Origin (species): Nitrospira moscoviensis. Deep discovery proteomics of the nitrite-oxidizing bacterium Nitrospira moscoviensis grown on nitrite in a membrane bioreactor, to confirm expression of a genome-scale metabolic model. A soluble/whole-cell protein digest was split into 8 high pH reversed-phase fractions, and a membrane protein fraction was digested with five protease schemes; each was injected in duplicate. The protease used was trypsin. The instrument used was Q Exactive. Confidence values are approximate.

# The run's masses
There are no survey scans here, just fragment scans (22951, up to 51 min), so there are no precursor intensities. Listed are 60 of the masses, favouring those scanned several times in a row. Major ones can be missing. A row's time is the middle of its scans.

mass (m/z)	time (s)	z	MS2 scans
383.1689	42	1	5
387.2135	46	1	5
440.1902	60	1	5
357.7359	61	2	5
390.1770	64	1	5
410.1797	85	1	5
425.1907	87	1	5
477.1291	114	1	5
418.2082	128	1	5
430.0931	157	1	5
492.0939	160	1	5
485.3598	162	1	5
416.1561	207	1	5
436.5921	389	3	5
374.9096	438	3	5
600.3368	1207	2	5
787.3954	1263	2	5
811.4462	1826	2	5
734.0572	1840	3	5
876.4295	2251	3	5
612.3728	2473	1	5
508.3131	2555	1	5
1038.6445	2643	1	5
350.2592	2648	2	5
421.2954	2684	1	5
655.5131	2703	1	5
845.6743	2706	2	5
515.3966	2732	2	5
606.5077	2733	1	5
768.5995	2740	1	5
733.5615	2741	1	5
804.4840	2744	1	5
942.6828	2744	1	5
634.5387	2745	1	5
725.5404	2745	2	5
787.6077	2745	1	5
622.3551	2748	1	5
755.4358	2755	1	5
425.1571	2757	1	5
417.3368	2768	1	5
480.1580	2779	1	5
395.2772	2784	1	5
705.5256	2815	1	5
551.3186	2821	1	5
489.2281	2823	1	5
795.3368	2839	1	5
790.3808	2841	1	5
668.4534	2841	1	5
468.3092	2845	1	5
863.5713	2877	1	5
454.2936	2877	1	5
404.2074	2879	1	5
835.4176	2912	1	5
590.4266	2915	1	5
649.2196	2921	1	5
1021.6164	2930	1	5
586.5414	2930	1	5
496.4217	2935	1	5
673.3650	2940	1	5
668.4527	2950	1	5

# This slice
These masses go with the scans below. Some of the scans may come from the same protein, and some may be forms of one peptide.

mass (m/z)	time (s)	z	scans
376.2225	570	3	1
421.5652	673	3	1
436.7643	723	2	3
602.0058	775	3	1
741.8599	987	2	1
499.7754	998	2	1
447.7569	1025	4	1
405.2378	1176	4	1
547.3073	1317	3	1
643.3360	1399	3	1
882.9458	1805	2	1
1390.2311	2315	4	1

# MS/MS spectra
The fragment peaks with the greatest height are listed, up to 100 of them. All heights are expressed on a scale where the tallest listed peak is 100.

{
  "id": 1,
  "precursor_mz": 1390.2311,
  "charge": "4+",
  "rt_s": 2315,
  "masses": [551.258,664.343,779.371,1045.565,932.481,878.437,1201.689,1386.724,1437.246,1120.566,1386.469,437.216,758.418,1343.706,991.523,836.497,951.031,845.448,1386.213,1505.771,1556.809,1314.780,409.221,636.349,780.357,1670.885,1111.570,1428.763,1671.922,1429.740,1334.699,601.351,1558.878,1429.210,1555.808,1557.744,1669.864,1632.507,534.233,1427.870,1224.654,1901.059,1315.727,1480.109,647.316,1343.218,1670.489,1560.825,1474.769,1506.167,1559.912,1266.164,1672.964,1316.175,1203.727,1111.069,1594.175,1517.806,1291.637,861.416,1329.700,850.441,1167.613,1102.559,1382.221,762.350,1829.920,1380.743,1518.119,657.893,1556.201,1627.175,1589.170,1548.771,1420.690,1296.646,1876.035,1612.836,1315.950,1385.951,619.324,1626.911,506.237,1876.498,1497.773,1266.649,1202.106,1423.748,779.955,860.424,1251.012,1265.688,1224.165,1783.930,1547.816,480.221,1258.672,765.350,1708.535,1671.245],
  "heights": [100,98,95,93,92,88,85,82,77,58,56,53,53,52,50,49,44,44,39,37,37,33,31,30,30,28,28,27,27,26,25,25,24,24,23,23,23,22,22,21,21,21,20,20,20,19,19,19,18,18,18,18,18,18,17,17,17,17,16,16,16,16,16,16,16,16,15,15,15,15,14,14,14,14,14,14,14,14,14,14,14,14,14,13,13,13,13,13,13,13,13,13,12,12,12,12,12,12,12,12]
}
Sequences that fit: no peptide assigned

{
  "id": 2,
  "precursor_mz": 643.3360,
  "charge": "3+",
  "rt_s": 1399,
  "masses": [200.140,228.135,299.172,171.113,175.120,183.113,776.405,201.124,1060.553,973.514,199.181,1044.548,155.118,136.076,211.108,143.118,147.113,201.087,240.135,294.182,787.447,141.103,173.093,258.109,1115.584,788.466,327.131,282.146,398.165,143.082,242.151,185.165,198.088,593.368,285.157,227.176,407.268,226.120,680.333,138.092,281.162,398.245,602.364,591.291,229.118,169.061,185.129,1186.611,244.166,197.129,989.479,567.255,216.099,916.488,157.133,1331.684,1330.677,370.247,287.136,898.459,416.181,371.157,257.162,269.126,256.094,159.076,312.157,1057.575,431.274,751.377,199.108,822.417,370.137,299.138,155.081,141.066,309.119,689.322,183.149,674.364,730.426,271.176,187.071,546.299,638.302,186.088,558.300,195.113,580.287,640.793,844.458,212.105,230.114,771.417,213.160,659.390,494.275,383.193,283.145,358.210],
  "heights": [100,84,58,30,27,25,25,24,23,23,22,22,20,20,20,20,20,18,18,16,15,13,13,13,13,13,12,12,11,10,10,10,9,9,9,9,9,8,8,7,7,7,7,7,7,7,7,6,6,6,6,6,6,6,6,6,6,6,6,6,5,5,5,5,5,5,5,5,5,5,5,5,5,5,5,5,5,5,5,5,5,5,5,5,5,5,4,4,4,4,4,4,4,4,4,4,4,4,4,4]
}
Sequences that fit:
* NLAVAEGSAAAGEGHSVLFK - 99%
Fragment ions: 200.140 [a2]; 228.135 [b2]; 299.172 [b3]; 973.514 [y9]; 1044.548 [y10]; 211.108 [b2-17]; 147.113 [y1]; 294.182 [y2]; 787.447 [y7]; 258.109 [internal AEG]; 1115.584 [y11]; 282.146 [b3-17]; 242.151 [internal AVA]; 198.088 [internal GSA-18]; 593.368 [y5]; 407.268 [y3]; 281.162 [b3-18]; 398.245 [b4]; 1186.611 [y12]; 216.099 [internal GSA]; 916.488 [y8]; 1331.684 [y14+i]; 1330.677 [y14]; 370.247 [a4]; 287.136 [internal GSAA]; 730.426 [y6]; 271.176 [a3]; 558.300 [y11^2]; 212.105 [internal SAA-18]; 230.114 [internal SAA]

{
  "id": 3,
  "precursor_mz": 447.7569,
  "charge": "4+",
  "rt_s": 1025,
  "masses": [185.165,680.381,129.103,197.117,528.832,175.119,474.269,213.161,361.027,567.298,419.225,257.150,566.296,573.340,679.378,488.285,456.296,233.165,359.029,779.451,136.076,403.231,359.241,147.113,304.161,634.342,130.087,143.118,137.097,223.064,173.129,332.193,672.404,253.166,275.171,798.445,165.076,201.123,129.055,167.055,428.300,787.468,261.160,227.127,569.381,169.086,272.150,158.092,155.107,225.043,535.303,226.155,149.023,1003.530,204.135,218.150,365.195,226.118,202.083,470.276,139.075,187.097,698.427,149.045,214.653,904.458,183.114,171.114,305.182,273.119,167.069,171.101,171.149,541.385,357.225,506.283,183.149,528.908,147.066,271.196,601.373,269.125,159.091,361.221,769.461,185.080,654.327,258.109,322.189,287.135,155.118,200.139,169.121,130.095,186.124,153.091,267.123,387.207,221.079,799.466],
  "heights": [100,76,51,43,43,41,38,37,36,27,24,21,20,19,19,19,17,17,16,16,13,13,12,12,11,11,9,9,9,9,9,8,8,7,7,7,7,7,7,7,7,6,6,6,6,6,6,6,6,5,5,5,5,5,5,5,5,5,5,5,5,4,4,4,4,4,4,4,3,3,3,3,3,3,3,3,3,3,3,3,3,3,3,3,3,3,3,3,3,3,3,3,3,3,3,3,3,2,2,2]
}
Sequences that fit:
* VLSNKMDKTVVVAVER - 90%
Fragment ions: 185.165 [a2]; 175.119 [y1]; 474.269 [y4]; 213.161 [b2]; 573.340 [y5]; 679.378 [y12-17^2]; 403.231 [y3]; 304.161 [y2]; 672.404 [y6]; 798.445 [b15-18^2]; 158.092 [y1-17]; 287.135 [y2-17]

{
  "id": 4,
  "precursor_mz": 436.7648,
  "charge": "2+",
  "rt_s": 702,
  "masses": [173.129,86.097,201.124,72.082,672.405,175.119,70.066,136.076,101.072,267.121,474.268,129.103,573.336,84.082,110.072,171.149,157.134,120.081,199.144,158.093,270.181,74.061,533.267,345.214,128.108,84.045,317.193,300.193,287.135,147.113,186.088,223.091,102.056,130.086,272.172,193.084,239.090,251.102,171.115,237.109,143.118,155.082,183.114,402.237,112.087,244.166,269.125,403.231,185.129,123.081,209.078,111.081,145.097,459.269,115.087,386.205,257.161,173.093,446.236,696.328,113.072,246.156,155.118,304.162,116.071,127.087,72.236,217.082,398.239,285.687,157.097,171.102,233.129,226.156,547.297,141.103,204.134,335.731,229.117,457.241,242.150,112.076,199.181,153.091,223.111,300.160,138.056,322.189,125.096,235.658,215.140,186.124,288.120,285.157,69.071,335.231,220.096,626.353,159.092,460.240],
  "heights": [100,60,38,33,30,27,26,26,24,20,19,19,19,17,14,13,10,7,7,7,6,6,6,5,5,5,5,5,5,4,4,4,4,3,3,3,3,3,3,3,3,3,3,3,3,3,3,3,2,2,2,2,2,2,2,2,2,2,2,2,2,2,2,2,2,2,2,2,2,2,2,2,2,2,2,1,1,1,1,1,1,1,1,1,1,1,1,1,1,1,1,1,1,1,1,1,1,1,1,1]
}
Compared with scan 3, the neutral mass is about 915.48 Da lighter. Shared peaks include that scan's y1, y2, y3, y4, y5 and y6.
Sequences that fit:
* TVVVAVER - 99%
Fragment ions: 173.129 [a2]; 201.124 [b2]; 72.082 [immonium V]; 672.405 [y6]; 175.119 [y1]; 474.268 [y4]; 573.336 [y5]; 171.149 [internal VV-28]; 199.144 [internal VV]; 158.093 [y1-17]; 270.181 [internal VVA]; 74.061 [a1]; 84.045 [immonium E-18]; 300.193 [b3]; 287.135 [y2-17]; 102.056 [immonium E]; 171.115 [internal VA]; 143.118 [internal VA-28]; 183.114 [b2-18]; 112.087 [immonium R-17]; 403.231 [y3]; 386.205 [y3-17]; 304.162 [y2]; 229.117 [internal VE]; 457.241 [y4-17]

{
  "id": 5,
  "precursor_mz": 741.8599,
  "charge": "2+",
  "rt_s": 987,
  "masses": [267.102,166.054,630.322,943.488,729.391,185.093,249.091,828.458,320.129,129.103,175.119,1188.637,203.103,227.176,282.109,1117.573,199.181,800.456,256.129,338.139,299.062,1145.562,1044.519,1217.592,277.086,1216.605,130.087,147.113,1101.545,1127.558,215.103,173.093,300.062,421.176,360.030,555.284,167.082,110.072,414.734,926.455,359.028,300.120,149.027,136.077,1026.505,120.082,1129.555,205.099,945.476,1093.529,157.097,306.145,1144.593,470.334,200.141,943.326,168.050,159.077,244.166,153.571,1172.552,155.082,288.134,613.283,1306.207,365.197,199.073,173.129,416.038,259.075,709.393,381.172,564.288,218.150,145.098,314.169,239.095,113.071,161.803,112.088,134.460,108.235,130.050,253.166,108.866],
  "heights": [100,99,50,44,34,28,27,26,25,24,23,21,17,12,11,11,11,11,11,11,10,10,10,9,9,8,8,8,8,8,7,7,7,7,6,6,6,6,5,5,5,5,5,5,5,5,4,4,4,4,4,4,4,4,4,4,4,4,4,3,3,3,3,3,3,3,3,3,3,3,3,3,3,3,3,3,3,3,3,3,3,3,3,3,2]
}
Sequences that fit:
* RLSGTDVVDTTATM[Oxidation] - 99%
Fragment ions: 267.102 [y2]; 166.054 [y1]; 630.322 [b6]; 943.488 [b9]; 729.391 [b7]; 249.091 [y2-18]; 828.458 [b8]; 320.129 [y3-18]; 203.103 [y2-64]; 338.139 [y3]; 215.103 [internal DV]; 173.093 [internal TA]; 421.176 [y4-18]; 414.734 [b8^2]; 926.455 [b9-17]; 159.077 [internal GT]; 155.082 [internal TA-18]; 365.197 [b7^2]; 564.288 [b11-18^2]; 145.098 [internal TA-28]; 314.169 [internal DVV]; 112.088 [immonium R-17]; 253.166 [b2-17]

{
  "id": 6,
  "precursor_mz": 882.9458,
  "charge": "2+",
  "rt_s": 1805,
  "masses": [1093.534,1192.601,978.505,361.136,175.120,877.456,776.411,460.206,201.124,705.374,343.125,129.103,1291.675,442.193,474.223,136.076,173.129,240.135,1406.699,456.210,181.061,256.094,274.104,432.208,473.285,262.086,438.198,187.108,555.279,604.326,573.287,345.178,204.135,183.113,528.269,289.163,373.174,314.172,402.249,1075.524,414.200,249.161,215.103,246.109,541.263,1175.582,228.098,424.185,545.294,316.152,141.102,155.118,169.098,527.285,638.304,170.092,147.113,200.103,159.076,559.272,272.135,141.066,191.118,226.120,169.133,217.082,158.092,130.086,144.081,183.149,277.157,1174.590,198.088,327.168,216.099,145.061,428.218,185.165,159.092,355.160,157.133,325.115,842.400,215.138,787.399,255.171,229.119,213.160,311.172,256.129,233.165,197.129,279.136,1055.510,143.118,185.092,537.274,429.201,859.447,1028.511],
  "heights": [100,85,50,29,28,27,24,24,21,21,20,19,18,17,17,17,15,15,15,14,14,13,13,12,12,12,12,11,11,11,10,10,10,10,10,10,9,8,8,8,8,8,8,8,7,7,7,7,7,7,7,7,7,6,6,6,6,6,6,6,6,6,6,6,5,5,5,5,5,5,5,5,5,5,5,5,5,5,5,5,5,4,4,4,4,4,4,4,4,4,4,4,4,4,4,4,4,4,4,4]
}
Sequences that fit:
* LSGTDVVDTTATMALNR - 99%
Fragment ions: 1093.534 [y10]; 1192.601 [y11]; 978.505 [y9]; 361.136 [internal SGTD]; 175.120 [y1]; 877.456 [y8]; 776.411 [y7]; 201.124 [b2]; 705.374 [y6]; 1291.675 [y12]; 474.223 [b5]; 173.129 [a2]; 240.135 [b3-18]; 1406.699 [y13]; 456.210 [b5-18]; 256.094 [internal GTD-18]; 274.104 [internal GTD]; 473.285 [y4]; 187.108 [internal DV-28]; 555.279 [b6-18]; 604.326 [y5]; 573.287 [b6]; 183.113 [b2-18]; 289.163 [y2]; 373.174 [internal GTDV]; 314.172 [internal DVV]; 402.249 [y3]; 1075.524 [y10-18]; 215.103 [internal DV]; 246.109 [internal SGT]; 1175.582 [y11-17]; 228.098 [internal SGT-18]; 545.294 [a6]; 316.152 [internal TDV]; 159.076 [internal GT]; 272.135 [y2-17]; 141.066 [internal GT-18]; 217.082 [internal TD]; 158.092 [y1-17]; 1174.590 [y11-18]; 145.061 [internal SG]; 429.201 [internal DVVD]; 859.447 [y8-18]

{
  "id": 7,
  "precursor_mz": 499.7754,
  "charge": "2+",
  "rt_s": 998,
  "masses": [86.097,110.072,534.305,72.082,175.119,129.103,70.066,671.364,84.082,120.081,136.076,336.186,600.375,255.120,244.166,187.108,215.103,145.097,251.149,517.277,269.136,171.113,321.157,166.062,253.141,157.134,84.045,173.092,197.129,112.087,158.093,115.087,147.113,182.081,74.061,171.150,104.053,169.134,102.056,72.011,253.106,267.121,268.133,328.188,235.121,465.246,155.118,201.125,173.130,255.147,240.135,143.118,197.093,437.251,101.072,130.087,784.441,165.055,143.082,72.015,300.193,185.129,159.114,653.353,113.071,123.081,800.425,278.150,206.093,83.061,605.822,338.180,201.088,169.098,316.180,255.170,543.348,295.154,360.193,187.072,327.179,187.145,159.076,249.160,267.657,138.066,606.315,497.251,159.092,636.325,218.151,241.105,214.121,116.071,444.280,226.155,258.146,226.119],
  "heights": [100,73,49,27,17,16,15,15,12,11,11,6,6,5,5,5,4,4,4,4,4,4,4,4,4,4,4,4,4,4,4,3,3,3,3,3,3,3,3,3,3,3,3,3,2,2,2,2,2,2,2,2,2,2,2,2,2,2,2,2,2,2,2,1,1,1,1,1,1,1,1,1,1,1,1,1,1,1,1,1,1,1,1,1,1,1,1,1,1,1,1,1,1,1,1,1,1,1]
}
Sequences that fit:
* [Formyl]-SVIHPVYR - 85%
Fragment ions: 86.097 [immonium L/I]; 110.072 [immonium H]; 534.305 [y4]; 72.082 [immonium V]; 175.119 [y1]; 70.066 [immonium P]; 671.364 [y5]; 136.076 [immonium Y]; 336.186 [y5^2]; 187.108 [a2]; 215.103 [b2]; 251.149 [internal IH]; 517.277 [y4-17]; 321.157 [y2-17]; 197.129 [internal PV]; 112.087 [immonium R-17]; 158.093 [y1-17]; 169.134 [internal PV-28]; 328.188 [b3]; 235.121 [internal HP]; 465.246 [b4]; 197.093 [b2-18]; 437.251 [y3]; 784.441 [y6]; 300.193 [a3]; 338.180 [y2]; 360.193 [internal PVY]; 267.657 [y4^2]; 497.251 [internal HPVY]

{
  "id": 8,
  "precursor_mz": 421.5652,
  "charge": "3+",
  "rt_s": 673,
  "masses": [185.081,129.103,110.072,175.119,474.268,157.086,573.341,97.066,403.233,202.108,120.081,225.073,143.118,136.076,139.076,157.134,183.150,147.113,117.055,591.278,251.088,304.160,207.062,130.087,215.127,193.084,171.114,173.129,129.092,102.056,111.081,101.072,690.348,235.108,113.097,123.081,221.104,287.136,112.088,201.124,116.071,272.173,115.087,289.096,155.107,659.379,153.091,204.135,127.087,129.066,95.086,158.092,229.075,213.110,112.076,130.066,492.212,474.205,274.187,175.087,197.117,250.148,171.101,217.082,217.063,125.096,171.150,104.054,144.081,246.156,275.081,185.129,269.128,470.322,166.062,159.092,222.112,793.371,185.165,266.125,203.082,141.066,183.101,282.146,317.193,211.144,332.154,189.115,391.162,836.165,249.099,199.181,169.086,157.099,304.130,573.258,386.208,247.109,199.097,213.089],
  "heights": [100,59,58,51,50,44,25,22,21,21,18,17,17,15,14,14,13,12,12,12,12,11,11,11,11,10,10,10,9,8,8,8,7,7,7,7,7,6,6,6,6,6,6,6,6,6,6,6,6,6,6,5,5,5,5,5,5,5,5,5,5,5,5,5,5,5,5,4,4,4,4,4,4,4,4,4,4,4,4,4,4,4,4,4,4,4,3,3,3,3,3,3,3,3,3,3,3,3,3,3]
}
Against scan 4, the neutral mass is about 390.16 Da heavier. The peaks in common include that scan's y1, y2, y3, y4 and y5. Moved by the same mass: that scan's b2 to 591.278 (b5 here), b3 to 690.348 (b6 here).
Sequences that fit:
* M[Oxidation]DKTVVVAVER - 99%
Fragment ions: 175.119 [y1]; 474.268 [y4]; 573.341 [y5]; 403.233 [y3]; 591.278 [b5]; 304.160 [y2]; 102.056 [immonium E]; 690.348 [b6]; 287.136 [y2-17]; 112.088 [immonium R-17]; 158.092 [y1-17]; 492.212 [b4]; 474.205 [b4-18]; 104.054 [immonium M]; 391.162 [b3]; 386.208 [y3-17]

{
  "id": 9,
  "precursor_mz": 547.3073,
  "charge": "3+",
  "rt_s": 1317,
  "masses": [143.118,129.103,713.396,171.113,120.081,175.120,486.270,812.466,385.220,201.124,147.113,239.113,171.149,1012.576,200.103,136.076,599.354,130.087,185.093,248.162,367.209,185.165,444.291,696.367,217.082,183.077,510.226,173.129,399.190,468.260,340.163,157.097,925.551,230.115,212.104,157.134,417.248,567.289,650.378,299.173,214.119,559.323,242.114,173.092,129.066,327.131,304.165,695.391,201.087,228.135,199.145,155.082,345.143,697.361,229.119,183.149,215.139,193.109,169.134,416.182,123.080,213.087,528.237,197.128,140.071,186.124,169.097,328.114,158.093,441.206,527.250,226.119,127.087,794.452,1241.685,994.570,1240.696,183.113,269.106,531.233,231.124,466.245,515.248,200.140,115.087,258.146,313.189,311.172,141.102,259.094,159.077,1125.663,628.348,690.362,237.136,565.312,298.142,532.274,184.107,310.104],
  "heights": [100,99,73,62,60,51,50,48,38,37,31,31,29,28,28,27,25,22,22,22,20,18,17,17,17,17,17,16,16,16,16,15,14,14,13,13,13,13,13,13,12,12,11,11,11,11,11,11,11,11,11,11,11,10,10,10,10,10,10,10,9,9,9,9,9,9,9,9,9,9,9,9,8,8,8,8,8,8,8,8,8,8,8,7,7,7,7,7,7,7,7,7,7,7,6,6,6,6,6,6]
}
Sequences that fit:
* VAQTDLSLVNITHTK - 99%
Fragment ions: 143.118 [a2]; 129.103 [y1-18]; 713.396 [y6]; 171.113 [b2]; 486.270 [y4]; 812.466 [y7]; 385.220 [y3]; 147.113 [y1]; 1012.576 [y9]; 599.354 [y5]; 130.087 [y1-17]; 248.162 [y2]; 367.209 [y3-18]; 696.367 [y6-17]; 468.260 [y4-18]; 340.163 [internal THT]; 925.551 [y8]; 299.173 [b3]; 327.131 [internal QTD-18]; 695.391 [y6-18]; 345.143 [internal QTD]; 697.361 [b7-18]; 416.182 [internal AQTD]; 794.452 [y7-18]; 994.570 [y9-18]; 1240.696 [y11]; 466.245 [internal NITH]; 515.248 [b5]; 1125.663 [y10]; 184.107 [y3-18^2]

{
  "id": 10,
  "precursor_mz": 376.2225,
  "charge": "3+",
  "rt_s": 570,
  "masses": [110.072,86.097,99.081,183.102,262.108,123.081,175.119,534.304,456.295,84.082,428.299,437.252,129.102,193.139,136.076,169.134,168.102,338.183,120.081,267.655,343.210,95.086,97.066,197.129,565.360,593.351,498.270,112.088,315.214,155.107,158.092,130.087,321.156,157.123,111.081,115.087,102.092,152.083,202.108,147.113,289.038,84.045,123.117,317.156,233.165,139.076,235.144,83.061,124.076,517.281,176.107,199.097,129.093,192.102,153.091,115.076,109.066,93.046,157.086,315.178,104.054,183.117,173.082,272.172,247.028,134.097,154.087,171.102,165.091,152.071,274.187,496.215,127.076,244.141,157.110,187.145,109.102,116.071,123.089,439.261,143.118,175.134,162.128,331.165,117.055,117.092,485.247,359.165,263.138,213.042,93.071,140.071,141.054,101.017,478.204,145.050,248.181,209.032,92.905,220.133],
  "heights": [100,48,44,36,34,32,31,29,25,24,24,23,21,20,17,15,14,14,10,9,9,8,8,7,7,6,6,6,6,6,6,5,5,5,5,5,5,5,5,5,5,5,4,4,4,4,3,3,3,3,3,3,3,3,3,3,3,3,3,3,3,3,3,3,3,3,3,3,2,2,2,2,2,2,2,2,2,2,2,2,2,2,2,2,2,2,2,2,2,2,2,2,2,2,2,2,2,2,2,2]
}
Compared with scan 7, the neutral mass is about 128.11 Da heavier. Recurring here: that scan's y1, y2, y3, y4 and y4^2. Shifted by that mass: scan 7's b2 to 343.210 (b3 here), b3 to 456.295 (b4 here), b4 to 593.351 (b5 here).
Sequences that fit:
* RSVIHPVYR - 99%
Fragment ions: 110.072 [immonium H]; 86.097 [immonium L/I]; 175.119 [y1]; 534.304 [y4]; 456.295 [b4]; 428.299 [a4]; 437.252 [y3]; 136.076 [immonium Y]; 338.183 [y2]; 267.655 [y4^2]; 343.210 [b3]; 565.360 [a5]; 593.351 [b5]; 112.088 [immonium R-17]; 315.214 [a3]; 158.092 [y1-17]; 321.156 [y2-17]; 517.281 [y4-17]; 244.141 [b2]; 157.110 [y1-18]

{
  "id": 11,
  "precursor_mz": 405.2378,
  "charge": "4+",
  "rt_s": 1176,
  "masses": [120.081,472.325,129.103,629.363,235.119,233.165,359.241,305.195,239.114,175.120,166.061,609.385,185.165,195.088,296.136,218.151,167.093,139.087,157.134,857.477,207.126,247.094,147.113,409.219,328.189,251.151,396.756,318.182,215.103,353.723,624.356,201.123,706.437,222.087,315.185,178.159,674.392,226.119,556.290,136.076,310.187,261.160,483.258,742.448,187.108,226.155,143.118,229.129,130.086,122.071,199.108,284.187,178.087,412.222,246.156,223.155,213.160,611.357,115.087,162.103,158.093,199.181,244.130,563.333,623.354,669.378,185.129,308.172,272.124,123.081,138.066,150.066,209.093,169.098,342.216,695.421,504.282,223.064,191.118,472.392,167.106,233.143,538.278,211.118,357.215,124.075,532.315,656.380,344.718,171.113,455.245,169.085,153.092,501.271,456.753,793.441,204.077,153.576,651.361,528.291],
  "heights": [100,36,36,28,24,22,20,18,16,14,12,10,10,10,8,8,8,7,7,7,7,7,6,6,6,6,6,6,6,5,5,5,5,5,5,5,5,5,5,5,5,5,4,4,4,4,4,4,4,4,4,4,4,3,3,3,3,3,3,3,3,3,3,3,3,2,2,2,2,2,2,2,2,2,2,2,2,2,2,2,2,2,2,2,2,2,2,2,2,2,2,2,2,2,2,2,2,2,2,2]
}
Sequences that fit:
* THGLFLKDPHLLAR - 99%
Fragment ions: 120.081 [immonium F]; 472.325 [y4]; 359.241 [y3]; 305.195 [y5^2]; 239.114 [b2]; 175.120 [y1]; 609.385 [y5]; 296.136 [b3]; 409.219 [b4]; 318.182 [internal GLF]; 353.723 [y6^2]; 706.437 [y6]; 556.290 [b5]; 229.129 [y2-17]; 246.156 [y2]; 158.093 [y1-17]; 669.378 [b6]; 308.172 [internal HGL]; 342.216 [y3-17]; 504.282 [internal FLKD]; 538.278 [b5-18]; 211.118 [a2]; 357.215 [internal LKD]; 456.753 [b8^2]; 651.361 [b6-18]; 528.291 [a5]

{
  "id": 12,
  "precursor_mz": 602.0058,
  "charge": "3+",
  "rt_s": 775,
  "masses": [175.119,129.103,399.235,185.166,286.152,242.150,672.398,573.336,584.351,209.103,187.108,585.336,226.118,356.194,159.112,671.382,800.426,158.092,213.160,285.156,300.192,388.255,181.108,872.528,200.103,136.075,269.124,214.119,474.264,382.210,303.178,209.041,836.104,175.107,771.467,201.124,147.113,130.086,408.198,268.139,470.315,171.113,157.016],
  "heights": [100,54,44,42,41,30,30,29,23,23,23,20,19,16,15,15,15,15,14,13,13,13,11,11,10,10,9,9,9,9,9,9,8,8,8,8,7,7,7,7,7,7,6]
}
Against scan 3, this peptide measures about 16.00 Da heavier. The peaks in common include scan 3's b2, y1, y4, y5 and y6.
Sequences that fit:
* VLSNKM[Oxidation]DKTVVVAVER - 99%
Fragment ions: 175.119 [y1]; 185.166 [a2]; 286.152 [y2-18]; 672.398 [y6]; 573.336 [y5]; 158.092 [y1-17]; 213.160 [b2]; 300.192 [b3]; 872.528 [y8]; 474.264 [y4]; 771.467 [y7]

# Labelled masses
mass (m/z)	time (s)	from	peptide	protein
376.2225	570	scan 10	RSVIHPVYR	rpsQ
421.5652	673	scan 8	M[Oxidation]DKTVVVAVER	rpsQ
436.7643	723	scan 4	TVVVAVER	rpsQ
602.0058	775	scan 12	VLSNKM[Oxidation]DKTVVVAVER	rpsQ
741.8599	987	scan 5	RLSGTDVVDTTATM[Oxidation]	rpmI
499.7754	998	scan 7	[Formyl]-SVIHPVYR	rpsQ
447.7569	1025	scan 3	VLSNKMDKTVVVAVER	rpsQ
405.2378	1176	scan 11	THGLFLKDPHLLAR	Putative thiol peroxidase (Modular protein) (A0A0K2G9J1)
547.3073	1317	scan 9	VAQTDLSLVNITHTK	Putative thiol peroxidase (Modular protein) (A0A0K2G9J1)
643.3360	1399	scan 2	NLAVAEGSAAAGEGHSVLFK	Putative thiol peroxidase (Modular protein) (A0A0K2G9J1)
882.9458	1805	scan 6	LSGTDVVDTTATMALNR	rpmI
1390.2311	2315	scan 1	no label	-

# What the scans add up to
- Scans 2, 9 and 11: 3 peptides of Putative thiol peroxidase (Modular protein) (NITMOv2_1093, A0A0K2G9J1). These scans cover residues 36-55, 77-91 and 167-180 of its 220 residues.
- Scans 3, 4, 7, 8, 10 and 12: 5 peptides of Small ribosomal subunit protein uS17 (rpsQ, A0A0K2G9L5). These scans cover residues 14-37 of its 87 residues.
- Scans 5 and 6: 2 peptides of Large ribosomal subunit protein bL35 (rpmI, A0A0K2G751). These scans cover residues 42-59 of its 64 residues.